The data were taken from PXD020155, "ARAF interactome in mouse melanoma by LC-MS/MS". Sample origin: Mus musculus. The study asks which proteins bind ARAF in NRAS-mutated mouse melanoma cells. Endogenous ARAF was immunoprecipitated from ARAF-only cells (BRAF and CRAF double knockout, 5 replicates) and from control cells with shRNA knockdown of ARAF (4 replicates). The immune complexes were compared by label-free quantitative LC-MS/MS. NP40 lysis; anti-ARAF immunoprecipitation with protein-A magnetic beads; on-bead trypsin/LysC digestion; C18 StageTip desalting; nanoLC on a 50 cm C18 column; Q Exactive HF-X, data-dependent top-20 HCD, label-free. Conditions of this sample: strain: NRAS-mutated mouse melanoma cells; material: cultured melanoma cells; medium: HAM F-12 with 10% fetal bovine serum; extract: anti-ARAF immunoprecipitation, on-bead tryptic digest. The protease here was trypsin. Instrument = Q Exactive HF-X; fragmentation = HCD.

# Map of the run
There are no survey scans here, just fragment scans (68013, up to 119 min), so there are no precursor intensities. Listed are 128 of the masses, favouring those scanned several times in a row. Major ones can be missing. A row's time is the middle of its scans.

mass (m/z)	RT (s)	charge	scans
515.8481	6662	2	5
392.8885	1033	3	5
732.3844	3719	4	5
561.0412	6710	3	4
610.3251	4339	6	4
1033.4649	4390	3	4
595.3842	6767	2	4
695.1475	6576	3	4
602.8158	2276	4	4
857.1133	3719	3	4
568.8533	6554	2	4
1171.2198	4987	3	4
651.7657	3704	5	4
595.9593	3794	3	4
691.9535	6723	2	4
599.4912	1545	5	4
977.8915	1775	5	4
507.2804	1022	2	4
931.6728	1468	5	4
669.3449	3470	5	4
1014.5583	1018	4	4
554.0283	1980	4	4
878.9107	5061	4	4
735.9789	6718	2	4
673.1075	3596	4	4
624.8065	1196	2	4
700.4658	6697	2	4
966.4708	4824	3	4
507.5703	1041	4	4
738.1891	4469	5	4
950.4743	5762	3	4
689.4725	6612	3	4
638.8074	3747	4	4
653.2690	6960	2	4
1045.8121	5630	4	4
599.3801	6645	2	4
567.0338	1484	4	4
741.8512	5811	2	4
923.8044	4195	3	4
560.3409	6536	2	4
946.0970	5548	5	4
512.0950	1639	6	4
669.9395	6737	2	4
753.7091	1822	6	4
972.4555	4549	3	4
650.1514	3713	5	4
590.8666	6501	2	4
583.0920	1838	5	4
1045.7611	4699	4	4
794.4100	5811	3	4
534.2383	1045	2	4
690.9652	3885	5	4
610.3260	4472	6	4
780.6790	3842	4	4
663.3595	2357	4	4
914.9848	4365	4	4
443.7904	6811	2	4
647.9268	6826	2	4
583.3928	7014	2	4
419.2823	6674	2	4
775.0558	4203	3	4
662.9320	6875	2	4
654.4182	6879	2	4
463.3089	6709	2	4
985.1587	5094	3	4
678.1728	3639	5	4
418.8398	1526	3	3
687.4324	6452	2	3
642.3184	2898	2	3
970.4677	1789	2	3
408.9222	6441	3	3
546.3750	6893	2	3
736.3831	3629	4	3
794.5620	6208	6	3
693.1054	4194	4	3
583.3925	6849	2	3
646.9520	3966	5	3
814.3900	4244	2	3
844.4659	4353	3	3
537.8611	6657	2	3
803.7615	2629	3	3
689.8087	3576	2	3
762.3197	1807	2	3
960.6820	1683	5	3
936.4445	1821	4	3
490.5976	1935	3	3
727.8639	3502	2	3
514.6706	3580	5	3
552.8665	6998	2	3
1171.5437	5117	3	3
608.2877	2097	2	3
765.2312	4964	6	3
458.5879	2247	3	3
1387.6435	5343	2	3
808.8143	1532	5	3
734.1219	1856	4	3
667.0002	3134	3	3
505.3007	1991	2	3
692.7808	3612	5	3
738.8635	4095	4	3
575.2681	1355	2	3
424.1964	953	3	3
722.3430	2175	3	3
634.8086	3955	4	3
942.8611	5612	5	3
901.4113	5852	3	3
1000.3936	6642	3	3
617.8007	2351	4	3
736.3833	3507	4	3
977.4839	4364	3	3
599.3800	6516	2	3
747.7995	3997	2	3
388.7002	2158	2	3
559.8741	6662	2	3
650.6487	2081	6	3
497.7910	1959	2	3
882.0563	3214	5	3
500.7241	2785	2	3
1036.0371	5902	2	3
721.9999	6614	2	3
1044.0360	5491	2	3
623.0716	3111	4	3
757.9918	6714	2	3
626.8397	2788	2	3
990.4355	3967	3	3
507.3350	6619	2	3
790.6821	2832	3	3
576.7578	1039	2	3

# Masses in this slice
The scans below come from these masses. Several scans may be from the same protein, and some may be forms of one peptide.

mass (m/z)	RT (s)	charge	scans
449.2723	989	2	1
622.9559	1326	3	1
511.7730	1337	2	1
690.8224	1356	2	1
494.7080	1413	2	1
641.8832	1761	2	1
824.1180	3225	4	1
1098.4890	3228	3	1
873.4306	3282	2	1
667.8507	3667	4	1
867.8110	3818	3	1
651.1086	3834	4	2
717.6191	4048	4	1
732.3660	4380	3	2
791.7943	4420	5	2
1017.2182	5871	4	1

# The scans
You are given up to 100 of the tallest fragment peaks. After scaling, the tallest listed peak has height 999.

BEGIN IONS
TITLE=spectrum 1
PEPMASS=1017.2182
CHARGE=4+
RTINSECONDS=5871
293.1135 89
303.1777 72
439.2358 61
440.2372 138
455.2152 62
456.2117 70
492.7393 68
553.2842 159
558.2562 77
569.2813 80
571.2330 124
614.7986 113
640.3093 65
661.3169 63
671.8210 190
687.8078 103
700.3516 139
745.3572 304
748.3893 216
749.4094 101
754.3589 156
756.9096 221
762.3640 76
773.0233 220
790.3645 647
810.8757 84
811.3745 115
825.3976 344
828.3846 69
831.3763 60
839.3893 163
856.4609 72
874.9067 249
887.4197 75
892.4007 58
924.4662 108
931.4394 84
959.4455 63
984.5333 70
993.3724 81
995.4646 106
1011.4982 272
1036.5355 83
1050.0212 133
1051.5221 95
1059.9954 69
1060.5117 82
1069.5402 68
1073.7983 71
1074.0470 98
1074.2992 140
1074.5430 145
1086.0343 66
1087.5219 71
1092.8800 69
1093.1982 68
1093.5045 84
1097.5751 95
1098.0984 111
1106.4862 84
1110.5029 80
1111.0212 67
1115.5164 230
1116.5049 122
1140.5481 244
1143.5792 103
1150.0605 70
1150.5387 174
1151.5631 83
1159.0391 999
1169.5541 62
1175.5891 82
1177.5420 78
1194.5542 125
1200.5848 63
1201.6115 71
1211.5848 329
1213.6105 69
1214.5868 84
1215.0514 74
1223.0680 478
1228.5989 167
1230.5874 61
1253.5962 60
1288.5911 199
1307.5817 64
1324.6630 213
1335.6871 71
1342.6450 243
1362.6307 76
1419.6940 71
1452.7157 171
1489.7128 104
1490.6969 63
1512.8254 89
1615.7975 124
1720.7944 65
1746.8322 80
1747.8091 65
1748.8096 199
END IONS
Putative peptide: FRNGWEPPMLNFMGAPTEQDMYQLAESVANAEHQR at M+1
Probability correct: 99%
Fragment ions: y2 (303.1777), internal-PPML (439.2358), y3 (440.2372), internal-PTEQ (456.2117), b8++ (492.7393), internal-PPMLN (553.2842), b9++ (558.2562), y4 (569.2813), internal-PTEQD (571.2330), b10++ (614.7986), y5 (640.3093), b5 (661.3169), b11++ (671.8210), internal-PPMLNF (700.3516), b12++ (745.3572), y6 (754.3589), y20+++ (773.0233), b6 (790.3645), b13++ (810.8757), b13++ isotope (811.3745), y7 (825.3976), b14++ (839.3893), b15++ (874.9067), b7 (887.4197), y8 (924.4662), y16++ (931.4394), y17++ (995.4646), y9 (1011.4982), y18++ (1059.9954), a9 (1087.5219), b19-H2O++ (1093.5045), y19++ (1110.5029), b9 (1115.5164), y10 (1140.5481), y20-NH3++ (1150.5387), y20++ (1159.0391), y21++ (1194.5542), y11 (1211.5848), y22++ (1223.0680), b10 (1228.5989), y23++ (1288.5911), y12 (1324.6630), b11 (1342.6450), y13 (1452.7157), b12 (1489.7128), y14 (1615.7975), y15 (1746.8322), b15 (1748.8096)

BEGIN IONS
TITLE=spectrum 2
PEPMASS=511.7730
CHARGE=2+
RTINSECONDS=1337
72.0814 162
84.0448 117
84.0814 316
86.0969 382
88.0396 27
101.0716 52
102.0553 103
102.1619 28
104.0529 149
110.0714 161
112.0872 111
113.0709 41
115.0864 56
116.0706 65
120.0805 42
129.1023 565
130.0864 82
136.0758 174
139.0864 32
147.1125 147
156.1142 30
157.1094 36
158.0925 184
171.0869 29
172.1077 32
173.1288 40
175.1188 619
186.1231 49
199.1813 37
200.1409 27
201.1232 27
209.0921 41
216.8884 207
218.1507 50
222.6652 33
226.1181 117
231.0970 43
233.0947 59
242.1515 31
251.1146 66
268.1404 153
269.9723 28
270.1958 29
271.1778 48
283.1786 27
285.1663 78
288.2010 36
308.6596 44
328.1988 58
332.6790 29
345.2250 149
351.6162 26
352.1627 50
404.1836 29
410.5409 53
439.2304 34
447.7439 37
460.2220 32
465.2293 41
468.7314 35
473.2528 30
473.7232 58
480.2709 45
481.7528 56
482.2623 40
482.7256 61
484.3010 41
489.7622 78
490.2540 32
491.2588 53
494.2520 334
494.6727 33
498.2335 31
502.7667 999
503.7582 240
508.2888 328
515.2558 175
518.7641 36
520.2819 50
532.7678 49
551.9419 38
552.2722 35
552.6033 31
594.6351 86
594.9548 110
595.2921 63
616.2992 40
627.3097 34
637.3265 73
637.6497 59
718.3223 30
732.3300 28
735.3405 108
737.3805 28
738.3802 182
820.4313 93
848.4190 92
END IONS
Putative peptide: QRTEYGLR
Probability correct: 99%
Fragment ions: Imm-E-H2O (84.0448), Imm-L/I (86.0969), a1 (101.0716), Imm-E (102.0553), Imm-R-NH3 (112.0872), Imm-Y (136.0758), y1-H2O (157.1094), y1-NH3 (158.0925), y1 (175.1188), internal-TE (231.0970), b2-NH3 (268.1404), y2-NH3 (271.1778), b2 (285.1663), y2 (288.2010), y3-NH3 (328.1988), y3 (345.2250), y7-NH3++ (439.2304), y7++ (447.7439), y4-NH3 (491.2588), b4-NH3 (498.2335), p-H2O++ (502.7667), y4 (508.2888), b4 (515.2558), y5 (637.3265), b6-NH3 (718.3223), b6 (735.3405), y6 (738.3802), a7 (820.4313), b7 (848.4190)

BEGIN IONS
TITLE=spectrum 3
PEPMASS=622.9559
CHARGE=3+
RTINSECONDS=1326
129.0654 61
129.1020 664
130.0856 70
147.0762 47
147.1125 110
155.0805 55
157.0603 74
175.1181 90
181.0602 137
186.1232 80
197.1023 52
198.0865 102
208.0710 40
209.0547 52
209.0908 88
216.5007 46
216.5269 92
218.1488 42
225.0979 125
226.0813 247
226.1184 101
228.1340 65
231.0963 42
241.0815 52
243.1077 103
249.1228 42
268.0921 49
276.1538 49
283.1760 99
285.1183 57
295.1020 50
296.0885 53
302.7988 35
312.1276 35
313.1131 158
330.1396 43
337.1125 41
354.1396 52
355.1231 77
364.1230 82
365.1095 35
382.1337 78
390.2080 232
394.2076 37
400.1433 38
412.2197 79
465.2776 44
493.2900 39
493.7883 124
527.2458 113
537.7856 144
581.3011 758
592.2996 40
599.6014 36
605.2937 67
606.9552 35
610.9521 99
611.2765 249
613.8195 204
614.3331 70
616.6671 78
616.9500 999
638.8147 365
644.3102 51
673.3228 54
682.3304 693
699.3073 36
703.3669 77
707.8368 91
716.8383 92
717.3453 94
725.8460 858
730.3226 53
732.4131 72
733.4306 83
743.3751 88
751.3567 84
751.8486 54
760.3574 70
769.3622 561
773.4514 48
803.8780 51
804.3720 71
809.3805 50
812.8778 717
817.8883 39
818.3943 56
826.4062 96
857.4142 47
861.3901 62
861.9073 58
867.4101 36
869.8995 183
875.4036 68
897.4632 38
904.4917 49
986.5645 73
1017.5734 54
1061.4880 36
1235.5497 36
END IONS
Putative peptide: QNSSSSDSGGSIVRDSQR
Probability correct: 99%
Fragment ions: y1 (175.1181), b2-H2O (225.0979), b2-NH3 (226.0813), b2 (243.1077), b3-H2O (312.1276), b3-NH3 (313.1131), b3 (330.1396), y3 (390.2080), b4-NH3 (400.1433), y10++ (537.7856), y11++ (581.3011), p-H2O+++ (616.9500), y12++ (638.8147), y5-NH3 (644.3102), y13-H2O++ (673.3228), y13++ (682.3304), y14-H2O++ (716.8383), y14-H2O++ isotope (717.3453), y14++ (725.8460), b15-H2O++ (730.3226), y6-NH3 (743.3751), y15-H2O++ (760.3574), y15++ (769.3622), y16-H2O++ (803.8780), y16-NH3++ (804.3720), y16++ (812.8778), y17-NH3++ (861.3901), y17++ (869.8995)

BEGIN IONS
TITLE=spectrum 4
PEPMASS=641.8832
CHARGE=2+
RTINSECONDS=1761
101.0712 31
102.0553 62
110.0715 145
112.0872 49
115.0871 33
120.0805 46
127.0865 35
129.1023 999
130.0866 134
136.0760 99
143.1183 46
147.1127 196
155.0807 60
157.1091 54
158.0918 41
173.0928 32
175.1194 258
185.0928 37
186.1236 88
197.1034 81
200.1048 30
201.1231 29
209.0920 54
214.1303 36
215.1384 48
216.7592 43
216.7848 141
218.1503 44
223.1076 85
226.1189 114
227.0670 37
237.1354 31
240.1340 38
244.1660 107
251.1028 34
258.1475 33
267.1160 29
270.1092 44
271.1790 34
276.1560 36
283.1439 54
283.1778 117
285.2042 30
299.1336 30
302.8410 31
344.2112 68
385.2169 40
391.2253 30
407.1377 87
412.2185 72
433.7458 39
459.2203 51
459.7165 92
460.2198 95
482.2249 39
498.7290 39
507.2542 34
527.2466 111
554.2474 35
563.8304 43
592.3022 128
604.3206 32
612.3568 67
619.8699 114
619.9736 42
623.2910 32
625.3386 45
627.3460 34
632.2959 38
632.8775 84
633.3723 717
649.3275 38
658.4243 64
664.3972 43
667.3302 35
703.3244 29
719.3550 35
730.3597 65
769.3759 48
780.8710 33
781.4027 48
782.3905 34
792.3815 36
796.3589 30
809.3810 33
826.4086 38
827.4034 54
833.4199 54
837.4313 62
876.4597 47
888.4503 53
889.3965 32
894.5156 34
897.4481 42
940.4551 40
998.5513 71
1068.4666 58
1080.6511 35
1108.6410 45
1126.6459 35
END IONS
Putative peptide: RKGPGEGVLTLR
Probability correct: 98%
Fragment ions: Imm-E (102.0553), Imm-R-NH3 (112.0872), y1-H2O (157.1091), y1-NH3 (158.0918), y1 (175.1194), y2-NH3 (271.1790), internal-KGP (283.1778), b2 (285.2042), b8++ (391.2253), y11++ (563.8304), b6 (625.3386), p-H2O++ (632.8775), p-NH3++ (633.3723), y6 (658.4243), b9 (894.5156), y10 (998.5513), a11 (1080.6511), b11 (1108.6410), y11 (1126.6459)

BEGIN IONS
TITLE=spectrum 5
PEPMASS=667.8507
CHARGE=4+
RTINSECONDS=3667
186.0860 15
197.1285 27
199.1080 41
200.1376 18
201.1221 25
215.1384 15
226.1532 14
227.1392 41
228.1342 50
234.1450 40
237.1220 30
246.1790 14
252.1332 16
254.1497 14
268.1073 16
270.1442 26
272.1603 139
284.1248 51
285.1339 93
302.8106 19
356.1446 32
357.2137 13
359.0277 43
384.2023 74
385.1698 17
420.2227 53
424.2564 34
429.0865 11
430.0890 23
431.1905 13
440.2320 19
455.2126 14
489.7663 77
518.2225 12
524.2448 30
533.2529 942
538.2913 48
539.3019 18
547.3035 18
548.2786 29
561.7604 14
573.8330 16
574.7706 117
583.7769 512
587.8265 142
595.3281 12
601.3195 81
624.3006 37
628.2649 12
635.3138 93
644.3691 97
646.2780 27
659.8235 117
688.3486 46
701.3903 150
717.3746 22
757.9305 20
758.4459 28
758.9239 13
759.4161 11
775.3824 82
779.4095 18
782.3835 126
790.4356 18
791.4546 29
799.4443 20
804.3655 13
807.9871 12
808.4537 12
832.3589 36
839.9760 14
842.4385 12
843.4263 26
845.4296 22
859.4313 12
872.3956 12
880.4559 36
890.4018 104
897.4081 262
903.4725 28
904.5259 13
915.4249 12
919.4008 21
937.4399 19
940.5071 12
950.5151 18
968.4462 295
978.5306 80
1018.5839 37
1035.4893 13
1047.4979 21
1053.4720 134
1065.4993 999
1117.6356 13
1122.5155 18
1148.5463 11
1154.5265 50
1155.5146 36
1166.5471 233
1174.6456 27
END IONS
Putative peptide: FHVPRQNVPVINITYDSSPEEVK
Probability correct: 99%
Fragment ions: y2 (246.1790), b2 (285.1339), internal-PEE (356.1446), y3-H2O (357.2137), b3 (384.2023), internal-PVIN (424.2564), b7++ (440.2320), internal-PEEV (455.2126), b8++ (489.7663), b9++ (538.2913), b14+++ (539.3019), b10++ (587.8265), internal-PRQNV (595.3281), y5 (601.3195), b11++ (644.3691), y6 (688.3486), b12++ (701.3903), b13++ (757.9305), y7 (775.3824), b14-H2O++ (799.4443), b14++ (808.4537), y8-H2O (872.3956), y8 (890.4018), b8 (978.5306), y9 (1053.4720), y10 (1154.5265), b10 (1174.6456)

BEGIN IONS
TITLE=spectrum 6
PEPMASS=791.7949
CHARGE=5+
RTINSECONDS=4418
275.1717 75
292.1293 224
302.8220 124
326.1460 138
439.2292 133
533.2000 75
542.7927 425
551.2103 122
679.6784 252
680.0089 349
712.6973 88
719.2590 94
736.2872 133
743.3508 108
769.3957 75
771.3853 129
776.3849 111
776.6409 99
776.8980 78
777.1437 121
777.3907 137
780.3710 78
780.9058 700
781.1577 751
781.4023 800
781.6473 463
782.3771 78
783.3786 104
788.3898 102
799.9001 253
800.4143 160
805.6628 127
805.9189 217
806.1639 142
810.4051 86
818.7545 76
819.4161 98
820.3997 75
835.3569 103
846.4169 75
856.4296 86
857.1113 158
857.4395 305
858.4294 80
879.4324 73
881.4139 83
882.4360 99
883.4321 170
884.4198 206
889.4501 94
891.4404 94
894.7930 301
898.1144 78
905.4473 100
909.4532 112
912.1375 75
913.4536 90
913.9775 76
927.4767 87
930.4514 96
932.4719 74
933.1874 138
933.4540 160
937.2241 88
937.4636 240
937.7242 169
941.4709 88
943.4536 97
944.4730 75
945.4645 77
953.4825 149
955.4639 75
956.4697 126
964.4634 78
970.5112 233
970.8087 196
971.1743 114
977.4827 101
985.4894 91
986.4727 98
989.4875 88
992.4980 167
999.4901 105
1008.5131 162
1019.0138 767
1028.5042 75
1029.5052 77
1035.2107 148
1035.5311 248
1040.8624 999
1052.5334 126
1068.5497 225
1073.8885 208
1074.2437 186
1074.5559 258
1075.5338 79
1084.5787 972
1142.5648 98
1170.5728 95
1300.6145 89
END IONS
Putative peptide: NASGDSGFVPNNILDIMRTPESGVGRADPPYTHTIQK
Probability correct: 90%
Fragment ions: y2 (275.1717), internal-SGF (292.1293), internal-PNN (326.1460), internal-PNNI (439.2292), y9++ (542.7927), b8-NH3 (719.2590), b8 (736.2872), p-NH3^5 (788.3898), y22+++ (818.7545), b9 (835.3569), y24+++ (894.7930), y26+++ (970.5112), p++++ (989.4875), y27+++ (1008.5131), y19-NH3++ (1019.0138), y28+++ (1040.8624), y29+++ (1073.8885), y9 (1084.5787)

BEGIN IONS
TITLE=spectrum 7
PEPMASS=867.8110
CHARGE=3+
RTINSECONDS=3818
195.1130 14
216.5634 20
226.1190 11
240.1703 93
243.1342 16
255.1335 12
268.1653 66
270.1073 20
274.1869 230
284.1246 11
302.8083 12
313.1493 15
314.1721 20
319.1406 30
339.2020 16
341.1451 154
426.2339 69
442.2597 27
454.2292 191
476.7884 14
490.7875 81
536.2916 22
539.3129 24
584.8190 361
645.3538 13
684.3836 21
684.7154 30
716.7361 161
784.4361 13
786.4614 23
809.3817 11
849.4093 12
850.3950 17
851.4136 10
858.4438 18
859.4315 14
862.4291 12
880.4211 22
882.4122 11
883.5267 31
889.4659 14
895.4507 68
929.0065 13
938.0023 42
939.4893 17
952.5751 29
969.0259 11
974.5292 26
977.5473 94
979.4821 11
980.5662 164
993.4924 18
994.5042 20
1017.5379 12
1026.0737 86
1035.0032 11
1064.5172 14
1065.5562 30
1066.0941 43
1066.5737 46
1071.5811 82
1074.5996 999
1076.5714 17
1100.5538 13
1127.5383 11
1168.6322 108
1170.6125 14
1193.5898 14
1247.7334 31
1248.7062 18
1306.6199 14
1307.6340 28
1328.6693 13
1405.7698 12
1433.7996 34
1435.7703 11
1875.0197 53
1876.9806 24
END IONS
Putative peptide: ADPGIPPPPRAPAPVPPGTVTQVDVR
Probability correct: 90%
Fragment ions: y3++ (195.1130), internal-PGI (268.1653), internal-DPG (270.1073), y2 (274.1869), b3 (284.1246), a4 (313.1493), internal-VDV (314.1721), b4 (341.1451), a5 (426.2339), b5 (454.2292), y10++ (536.2916), y11++ (584.8190), y19-NH3++ (969.0259), y9 (974.5292), y19++ (977.5473), y20++ (1026.0737), y21-NH3++ (1066.0941), y10 (1071.5811), y21++ (1074.5996), y11 (1168.6322), b15 (1433.7996)

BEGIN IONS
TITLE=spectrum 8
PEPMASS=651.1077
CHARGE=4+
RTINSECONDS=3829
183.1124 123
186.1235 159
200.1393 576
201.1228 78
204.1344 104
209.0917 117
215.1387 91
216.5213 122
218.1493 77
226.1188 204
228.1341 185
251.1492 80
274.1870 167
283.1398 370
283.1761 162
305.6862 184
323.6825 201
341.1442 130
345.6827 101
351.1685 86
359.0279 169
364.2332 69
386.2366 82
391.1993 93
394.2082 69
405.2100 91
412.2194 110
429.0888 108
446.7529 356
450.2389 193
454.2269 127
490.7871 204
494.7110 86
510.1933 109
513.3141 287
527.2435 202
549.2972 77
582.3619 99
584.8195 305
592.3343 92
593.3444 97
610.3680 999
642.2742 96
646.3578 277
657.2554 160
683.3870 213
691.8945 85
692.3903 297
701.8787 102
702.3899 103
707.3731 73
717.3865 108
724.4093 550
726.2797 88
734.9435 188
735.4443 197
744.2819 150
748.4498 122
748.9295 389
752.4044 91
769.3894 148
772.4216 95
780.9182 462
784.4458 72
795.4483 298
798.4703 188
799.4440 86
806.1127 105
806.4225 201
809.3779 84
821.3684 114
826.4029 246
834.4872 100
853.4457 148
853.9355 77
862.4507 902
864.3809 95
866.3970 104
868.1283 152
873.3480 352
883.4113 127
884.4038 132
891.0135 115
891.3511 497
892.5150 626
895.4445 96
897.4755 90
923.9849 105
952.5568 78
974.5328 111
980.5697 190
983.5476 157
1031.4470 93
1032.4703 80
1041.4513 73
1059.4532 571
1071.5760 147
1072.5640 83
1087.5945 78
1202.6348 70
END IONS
The same neutral mass as scan 7, in a different charge state and at about the same time. Shared peaks include that scan's b4, b5, y2, y9, y10 and y11++.
Putative peptide: ADPGIPPPPRAPAPVPPGTVTQVDVR
Probability correct: 90%
Fragment ions: y2 (274.1870), b4 (341.1442), b5 (454.2269), y11++ (584.8195), y6 (717.3865), y9 (974.5328), y10 (1071.5760)
Probable co-eluting peptide: DQEHFSFPAPANPPLQR (3+, m/z 650.99): b4 (510.1933), y4 (513.3141), y5 (610.3680), y6 (724.4093), y7 (795.4483), b9 (1059.4532)

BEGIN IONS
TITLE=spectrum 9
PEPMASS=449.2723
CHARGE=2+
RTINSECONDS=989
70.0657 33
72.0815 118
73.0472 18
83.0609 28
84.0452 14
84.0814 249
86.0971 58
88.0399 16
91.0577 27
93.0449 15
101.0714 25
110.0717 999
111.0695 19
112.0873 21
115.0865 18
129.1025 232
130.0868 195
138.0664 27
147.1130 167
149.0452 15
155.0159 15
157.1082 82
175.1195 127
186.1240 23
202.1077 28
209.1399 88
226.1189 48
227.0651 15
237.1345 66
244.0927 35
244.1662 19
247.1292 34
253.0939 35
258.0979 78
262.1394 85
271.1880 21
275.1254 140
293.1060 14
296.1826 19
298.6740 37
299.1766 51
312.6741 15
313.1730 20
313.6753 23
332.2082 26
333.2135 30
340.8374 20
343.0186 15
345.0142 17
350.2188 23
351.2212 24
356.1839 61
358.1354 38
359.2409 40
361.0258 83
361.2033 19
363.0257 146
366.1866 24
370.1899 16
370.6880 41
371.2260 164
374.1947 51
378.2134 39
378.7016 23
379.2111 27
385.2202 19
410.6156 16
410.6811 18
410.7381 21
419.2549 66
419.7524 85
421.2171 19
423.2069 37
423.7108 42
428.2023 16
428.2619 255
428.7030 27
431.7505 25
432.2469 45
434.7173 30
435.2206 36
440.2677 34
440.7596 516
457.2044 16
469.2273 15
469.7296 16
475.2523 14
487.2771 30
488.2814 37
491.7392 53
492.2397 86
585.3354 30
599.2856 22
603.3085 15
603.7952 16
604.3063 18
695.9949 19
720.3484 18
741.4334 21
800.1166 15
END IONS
Putative peptide: RRPEALR
Probability correct: 95%
Fragment ions: Imm-P (70.0657), Imm-E-H2O (84.0452), Imm-L/I (86.0971), Imm-R-NH3 (112.0873), y1-H2O (157.1082), y1 (175.1195), b2-NH3 (296.1826), y3 (359.2409), y6++ (371.2260), p-H2O++ (440.2677), p-NH3++ (440.7596), y4 (488.2814), y5 (585.3354), y6 (741.4334)
Probable co-eluting peptide: HHVLHDQNVDK (3+, m/z 447.89): y1 (147.1130), y2 (262.1394), b2 (275.1254), b3 (374.1947), y4 (475.2523), b4 (487.2771), y5 (603.3085)

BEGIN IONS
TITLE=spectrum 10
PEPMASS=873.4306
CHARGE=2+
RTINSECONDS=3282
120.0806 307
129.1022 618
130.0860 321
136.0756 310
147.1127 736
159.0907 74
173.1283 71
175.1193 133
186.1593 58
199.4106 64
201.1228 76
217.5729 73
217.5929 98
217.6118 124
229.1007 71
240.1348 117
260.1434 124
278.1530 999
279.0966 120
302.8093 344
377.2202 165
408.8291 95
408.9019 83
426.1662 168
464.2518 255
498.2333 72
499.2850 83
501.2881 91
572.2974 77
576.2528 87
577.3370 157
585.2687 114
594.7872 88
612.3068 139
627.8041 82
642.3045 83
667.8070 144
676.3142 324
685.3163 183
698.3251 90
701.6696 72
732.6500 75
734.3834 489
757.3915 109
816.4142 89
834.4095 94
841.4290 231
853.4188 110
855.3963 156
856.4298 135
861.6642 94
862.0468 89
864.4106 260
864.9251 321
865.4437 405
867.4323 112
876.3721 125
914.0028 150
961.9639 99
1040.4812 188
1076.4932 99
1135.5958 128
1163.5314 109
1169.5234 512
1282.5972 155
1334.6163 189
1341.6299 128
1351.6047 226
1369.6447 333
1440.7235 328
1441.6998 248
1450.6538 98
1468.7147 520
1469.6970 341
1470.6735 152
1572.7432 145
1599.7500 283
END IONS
Putative peptide: YDFVARNSSELSVMK
Probability correct: 99%
Fragment ions: Imm-F (120.0806), y1-H2O (129.1022), y1-NH3 (130.0860), Imm-Y (136.0756), y1 (147.1127), internal-LS-CO (173.1283), internal-LS (201.1228), y2-H2O (260.1434), y2 (278.1530), b2 (279.0966), y3 (377.2202), b3 (426.1662), y4 (464.2518), b10-H2O++ (576.2528), y5 (577.3370), b10++ (585.2687), b12-H2O++ (676.3142), b12++ (685.3163), y13++ (734.3834), p-H2O++ (864.4106), p-NH3++ (864.9251), b9 (1040.4812), b10 (1169.5234), b11 (1282.5972), b12-H2O (1351.6047), b12 (1369.6447), b13 (1468.7147), b14 (1599.7500)

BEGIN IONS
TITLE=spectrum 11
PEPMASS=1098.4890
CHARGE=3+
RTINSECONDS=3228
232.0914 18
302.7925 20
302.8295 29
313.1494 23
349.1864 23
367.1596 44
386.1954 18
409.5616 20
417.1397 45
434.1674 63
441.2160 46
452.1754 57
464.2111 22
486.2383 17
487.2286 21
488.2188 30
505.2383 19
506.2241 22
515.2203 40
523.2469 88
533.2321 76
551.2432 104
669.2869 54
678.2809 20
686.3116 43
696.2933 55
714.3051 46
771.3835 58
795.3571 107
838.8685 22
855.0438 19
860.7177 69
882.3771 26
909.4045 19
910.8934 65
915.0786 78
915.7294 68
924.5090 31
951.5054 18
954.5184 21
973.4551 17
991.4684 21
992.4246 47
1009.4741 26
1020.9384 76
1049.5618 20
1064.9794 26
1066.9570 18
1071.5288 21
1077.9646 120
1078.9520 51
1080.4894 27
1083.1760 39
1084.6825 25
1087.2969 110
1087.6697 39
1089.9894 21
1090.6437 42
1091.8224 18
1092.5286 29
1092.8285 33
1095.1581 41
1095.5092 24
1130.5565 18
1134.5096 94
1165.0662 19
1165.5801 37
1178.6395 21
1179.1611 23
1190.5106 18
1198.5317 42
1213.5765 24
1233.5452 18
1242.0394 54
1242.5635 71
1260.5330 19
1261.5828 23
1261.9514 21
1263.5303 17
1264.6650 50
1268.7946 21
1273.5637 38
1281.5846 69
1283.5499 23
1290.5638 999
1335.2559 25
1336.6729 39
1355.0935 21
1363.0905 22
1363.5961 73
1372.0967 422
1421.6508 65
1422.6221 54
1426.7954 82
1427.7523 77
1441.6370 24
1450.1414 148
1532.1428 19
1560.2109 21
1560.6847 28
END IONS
Putative peptide: SSGYGVYPSQLNGYGSSPPYSQMDREHSSR
Probability correct: 99%
Fragment ions: b3 (232.0914), internal-PSQ (313.1494), y3 (349.1864), y6++ (386.1954), b5-H2O (434.1674), b5 (452.1754), y4 (486.2383), a6 (523.2469), b6-H2O (533.2321), b6 (551.2432), a7 (686.3116), b7-H2O (696.2933), b7 (714.3051), y6 (771.3835), y13++ (795.3571), y14++ (838.8685), y15++ (882.3771), y16++ (910.8934), y17++ (992.4246), y18++ (1020.9384), y19++ (1077.9646), p-NH3+++ (1092.8285), y20++ (1134.5096), y21++ (1198.5317), y22-NH3++ (1233.5452), y22++ (1242.0394), y23-H2O++ (1281.5846), y23++ (1290.5638), y24-H2O++ (1363.0905), y24-NH3++ (1363.5961), y24++ (1372.0967), y25++ (1421.6508), y26-NH3++ (1441.6370), y26++ (1450.1414), y28++ (1560.2109)

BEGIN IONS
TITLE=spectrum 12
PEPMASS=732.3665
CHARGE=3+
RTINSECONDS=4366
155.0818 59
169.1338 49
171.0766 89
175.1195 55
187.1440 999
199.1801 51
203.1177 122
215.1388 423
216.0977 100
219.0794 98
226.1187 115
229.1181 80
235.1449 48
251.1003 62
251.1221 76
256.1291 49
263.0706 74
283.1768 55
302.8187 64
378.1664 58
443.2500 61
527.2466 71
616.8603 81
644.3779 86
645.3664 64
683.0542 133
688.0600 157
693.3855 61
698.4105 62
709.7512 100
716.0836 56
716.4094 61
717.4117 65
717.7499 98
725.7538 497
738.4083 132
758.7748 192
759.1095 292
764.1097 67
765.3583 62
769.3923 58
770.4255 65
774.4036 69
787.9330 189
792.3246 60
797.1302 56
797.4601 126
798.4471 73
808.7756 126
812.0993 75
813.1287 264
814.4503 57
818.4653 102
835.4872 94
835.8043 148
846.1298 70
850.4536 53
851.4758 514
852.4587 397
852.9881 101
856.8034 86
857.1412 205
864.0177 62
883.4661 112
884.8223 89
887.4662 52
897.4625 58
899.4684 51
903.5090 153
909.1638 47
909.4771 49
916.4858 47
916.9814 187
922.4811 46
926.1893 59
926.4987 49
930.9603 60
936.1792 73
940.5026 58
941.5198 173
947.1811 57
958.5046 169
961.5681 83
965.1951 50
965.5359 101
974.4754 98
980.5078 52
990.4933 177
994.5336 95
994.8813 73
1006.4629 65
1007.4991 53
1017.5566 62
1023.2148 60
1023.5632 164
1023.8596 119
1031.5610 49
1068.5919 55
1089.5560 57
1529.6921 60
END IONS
Putative peptide: SQM[Oxidation]EEVQDELFQRLTIGR
Probability correct: 90%
Fragment ions: y1 (175.1195), b2 (216.0977), y10++ (616.8603), y12++ (738.4083), y13++ (787.9330), y14++ (852.4587), y15++ (916.9814), y16-CH4SO++ (958.5046), y16++ (990.4933)

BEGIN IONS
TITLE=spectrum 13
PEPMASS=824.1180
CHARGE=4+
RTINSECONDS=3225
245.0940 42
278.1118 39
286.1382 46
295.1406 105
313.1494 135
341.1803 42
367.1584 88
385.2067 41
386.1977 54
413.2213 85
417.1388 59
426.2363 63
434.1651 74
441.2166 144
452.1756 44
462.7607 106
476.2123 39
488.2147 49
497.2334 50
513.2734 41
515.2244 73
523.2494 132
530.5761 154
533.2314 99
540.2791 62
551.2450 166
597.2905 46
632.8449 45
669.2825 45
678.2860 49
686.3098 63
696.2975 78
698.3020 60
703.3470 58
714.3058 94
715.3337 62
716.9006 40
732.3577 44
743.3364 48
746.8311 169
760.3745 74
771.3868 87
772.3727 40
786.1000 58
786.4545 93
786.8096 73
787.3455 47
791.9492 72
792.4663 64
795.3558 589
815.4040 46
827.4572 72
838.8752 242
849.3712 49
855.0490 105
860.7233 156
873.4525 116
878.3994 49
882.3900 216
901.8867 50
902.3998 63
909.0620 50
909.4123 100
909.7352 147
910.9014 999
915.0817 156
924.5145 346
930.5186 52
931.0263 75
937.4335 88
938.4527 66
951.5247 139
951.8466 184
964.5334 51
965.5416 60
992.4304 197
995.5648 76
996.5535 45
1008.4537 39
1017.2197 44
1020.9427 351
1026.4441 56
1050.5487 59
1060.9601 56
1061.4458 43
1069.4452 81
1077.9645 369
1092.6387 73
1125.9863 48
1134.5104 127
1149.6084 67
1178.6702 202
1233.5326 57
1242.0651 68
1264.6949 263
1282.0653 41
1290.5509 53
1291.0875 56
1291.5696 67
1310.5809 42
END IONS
The same neutral mass as scan 11, in a different charge state and at about the same time. Shared peaks include scan 11's y14++, y15++, y16++, y17++, y18++, y19++, y20++ and y22++.
Putative peptide: SSGYGVYPSQLNGYGSSPPYSQMDREHSSR
Probability correct: 99%
Fragment ions: internal-GYG (278.1118), internal-PSQ-H2O (295.1406), internal-PSQ (313.1494), y6++ (386.1977), internal-PSQL (426.2363), b5-H2O (434.1651), b5 (452.1756), internal-YPSQ (476.2123), a6 (523.2494), y13+++ (530.5761), b6-H2O (533.2314), internal-PSQLN (540.2791), b6 (551.2450), a7 (686.3098), b7-H2O (696.2975), y11++ (698.3020), b7 (714.3058), y12++ (746.8311), y6 (771.3868), y13++ (795.3558), y14++ (838.8752), y23+++ (860.7233), y15++ (882.3900), y16-H2O++ (901.8867), y16-NH3++ (902.3998), y16++ (910.9014), y24+++ (915.0817), y17++ (992.4304), b10-H2O (1008.4537), y18++ (1020.9427), b10 (1026.4441), y19-NH3++ (1069.4452), y19++ (1077.9645), y20-NH3++ (1125.9863), y20++ (1134.5104), y22-NH3++ (1233.5326), y22++ (1242.0651), y23-NH3++ (1282.0653), b13 (1310.5809)

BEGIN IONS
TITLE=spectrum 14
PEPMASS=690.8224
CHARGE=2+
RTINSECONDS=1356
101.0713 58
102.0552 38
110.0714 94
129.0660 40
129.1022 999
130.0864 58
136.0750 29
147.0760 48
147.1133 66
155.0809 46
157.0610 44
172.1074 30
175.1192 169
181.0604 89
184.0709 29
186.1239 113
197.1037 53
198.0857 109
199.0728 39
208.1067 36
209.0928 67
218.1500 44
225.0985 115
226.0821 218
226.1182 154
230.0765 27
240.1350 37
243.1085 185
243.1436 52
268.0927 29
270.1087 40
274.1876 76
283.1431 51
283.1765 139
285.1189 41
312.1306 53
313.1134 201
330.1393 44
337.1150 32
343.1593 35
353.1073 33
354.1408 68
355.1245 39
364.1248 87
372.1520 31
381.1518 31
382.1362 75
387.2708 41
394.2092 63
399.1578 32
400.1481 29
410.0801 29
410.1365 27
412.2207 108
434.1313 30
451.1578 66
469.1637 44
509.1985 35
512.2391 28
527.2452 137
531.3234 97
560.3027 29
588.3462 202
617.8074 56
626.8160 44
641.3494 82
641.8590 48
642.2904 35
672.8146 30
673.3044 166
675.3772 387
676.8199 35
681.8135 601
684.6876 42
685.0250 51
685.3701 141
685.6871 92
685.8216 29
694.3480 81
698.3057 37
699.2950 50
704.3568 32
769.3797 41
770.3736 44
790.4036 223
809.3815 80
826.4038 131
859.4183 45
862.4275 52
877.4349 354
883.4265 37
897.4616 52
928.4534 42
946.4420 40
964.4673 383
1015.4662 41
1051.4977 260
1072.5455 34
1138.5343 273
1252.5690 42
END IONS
Compared with scan 3, this peptide measures about 486.22 Da lighter. The peaks in common include scan 3's b2, b3 and y1.
Putative peptide: QNSSSSDSGGSIVR
Probability correct: 99%
Fragment ions: a1 (101.0713), y1 (175.1192), b2-H2O (225.0985), b2-NH3 (226.0821), b2 (243.1085), y2 (274.1876), b3-H2O (312.1306), b3-NH3 (313.1134), b3 (330.1393), y3 (387.2708), b4-H2O (399.1578), b4-NH3 (400.1481), y5 (531.3234), y6 (588.3462), y7 (675.3772), p-H2O++ (681.8135), y8 (790.4036), y9-H2O (859.4183), y9 (877.4349), y10 (964.4673), y11 (1051.4977), y12 (1138.5343), y13 (1252.5690)

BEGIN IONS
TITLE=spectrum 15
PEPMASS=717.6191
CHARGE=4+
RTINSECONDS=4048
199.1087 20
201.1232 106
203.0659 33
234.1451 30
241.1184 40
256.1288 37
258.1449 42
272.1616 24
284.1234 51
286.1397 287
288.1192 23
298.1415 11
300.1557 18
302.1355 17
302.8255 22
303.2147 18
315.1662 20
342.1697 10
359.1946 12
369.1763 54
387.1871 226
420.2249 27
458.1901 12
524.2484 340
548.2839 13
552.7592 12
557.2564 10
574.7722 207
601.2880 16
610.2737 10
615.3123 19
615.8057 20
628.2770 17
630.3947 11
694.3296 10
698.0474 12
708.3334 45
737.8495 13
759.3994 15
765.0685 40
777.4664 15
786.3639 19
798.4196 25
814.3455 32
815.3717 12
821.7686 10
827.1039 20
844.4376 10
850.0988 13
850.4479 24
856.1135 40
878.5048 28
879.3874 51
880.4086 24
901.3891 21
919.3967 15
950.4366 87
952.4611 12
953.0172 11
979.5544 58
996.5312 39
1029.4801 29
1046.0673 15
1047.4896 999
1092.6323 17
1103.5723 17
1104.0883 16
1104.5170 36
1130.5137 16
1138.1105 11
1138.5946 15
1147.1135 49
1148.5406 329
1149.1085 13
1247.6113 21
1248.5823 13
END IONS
Putative peptide: DSVSSVSDVSQYRVEHLTTFVLDRK
Probability correct: 90%
Fragment ions: b2 (203.0659), b3-H2O (284.1234), b3 (302.1355), y2 (303.2147), b5-H2O (458.1901), b6-H2O (557.2564), y5 (630.3947), y19+++ (765.0685), y6 (777.4664), y21+++ (827.1039), y22+++ (856.1135), y7 (878.5048), y15++ (953.0172), y8 (979.5544), y16++ (996.5312), y17++ (1046.0673), y9 (1092.6323), y18++ (1103.5723), y19-H2O++ (1138.1105), y19-NH3++ (1138.5946), y19++ (1147.1135)

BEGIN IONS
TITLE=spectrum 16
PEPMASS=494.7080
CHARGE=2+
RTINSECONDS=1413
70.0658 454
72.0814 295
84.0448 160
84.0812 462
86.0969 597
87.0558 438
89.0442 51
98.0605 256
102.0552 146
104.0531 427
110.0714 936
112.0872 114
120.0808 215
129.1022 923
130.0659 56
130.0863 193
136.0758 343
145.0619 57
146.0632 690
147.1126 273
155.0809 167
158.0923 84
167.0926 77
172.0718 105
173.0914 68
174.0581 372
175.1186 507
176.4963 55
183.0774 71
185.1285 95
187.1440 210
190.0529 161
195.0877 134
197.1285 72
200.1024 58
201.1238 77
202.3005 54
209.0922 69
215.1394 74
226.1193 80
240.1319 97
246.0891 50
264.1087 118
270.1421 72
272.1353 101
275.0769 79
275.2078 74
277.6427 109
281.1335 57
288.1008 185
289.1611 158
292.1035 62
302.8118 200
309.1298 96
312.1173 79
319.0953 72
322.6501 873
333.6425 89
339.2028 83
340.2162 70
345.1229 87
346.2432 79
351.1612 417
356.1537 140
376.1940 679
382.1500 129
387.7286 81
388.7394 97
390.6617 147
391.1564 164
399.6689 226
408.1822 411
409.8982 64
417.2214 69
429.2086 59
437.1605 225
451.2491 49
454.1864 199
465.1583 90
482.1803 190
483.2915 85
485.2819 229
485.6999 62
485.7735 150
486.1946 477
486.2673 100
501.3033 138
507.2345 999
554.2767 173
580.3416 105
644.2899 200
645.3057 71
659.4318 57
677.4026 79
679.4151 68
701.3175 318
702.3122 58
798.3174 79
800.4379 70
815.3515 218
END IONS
Putative peptide: [Acetyl]-MNGHMSNR
Probability correct: 99%
Fragment ions: Imm-N (87.0558), Imm-M (104.0531), Imm-H (110.0714), Imm-R-NH3 (112.0872), a1 (146.0632), y1-NH3 (158.0923), internal-GH-CO (167.0926), internal-NG (172.0718), b1 (174.0581), y1 (175.1186), internal-GH (195.0877), y2-NH3 (272.1353), b2 (288.1008), y2 (289.1611), internal-NGH (309.1298), y5++ (322.6501), b3 (345.1229), y6++ (351.1612), y3 (376.1940), y7-NH3++ (399.6689), y7++ (408.1822), a4 (454.1864), b4-NH3 (465.1583), b4 (482.1803), p-H2O++ (485.6999), p-NH3++ (486.1946), y4 (507.2345), y5 (644.2899), y6 (701.3175), y7 (815.3515)

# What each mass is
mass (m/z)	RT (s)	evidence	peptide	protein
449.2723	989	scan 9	RRPEALR	Eps8
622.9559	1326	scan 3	QNSSSSDSGGSIVRDSQR	Eps8
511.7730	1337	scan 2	QRTEYGLR	Eps8
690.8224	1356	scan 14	QNSSSSDSGGSIVR	Eps8
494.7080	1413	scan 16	[Acetyl]-MNGHMSNR	Eps8
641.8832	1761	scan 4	RKGPGEGVLTLR	Eps8
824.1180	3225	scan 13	SSGYGVYPSQLNGYGSSPPYSQMDREHSSR	Eps8
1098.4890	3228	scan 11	SSGYGVYPSQLNGYGSSPPYSQMDREHSSR	Eps8
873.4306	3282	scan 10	YDFVARNSSELSVMK	Eps8
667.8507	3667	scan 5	FHVPRQNVPVINITYDSSPEEVK	Eps8
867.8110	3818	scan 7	ADPGIPPPPRAPAPVPPGTVTQVDVR	Eps8
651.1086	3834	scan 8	ADPGIPPPPRAPAPVPPGTVTQVDVR	Eps8
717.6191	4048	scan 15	DSVSSVSDVSQYRVEHLTTFVLDRK	Eps8
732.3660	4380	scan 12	SQM[Oxidation]EEVQDELFQRLTIGR	Eps8
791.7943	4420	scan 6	NASGDSGFVPNNILDIMRTPESGVGRADPPYTHTIQK	Eps8
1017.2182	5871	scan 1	FRNGWEPPMLNFMGAPTEQDMYQLAESVANAEHQR at M+1	Eps8

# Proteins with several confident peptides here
- Scans 1, 2, 3, 4, 5, 6, 7, 8, 9, 10, 11, 12, 13, 14, 15 and 16: 14 peptides of Epidermal growth factor receptor kinase substrate 8 (Eps8, Q08509). These scans cover residues 1-38, 54-78, 194-200, 205-230, 308-319, 433-467, 539-553, 571-615, 656-673, 684-701 and 708-730 of its 821 residues.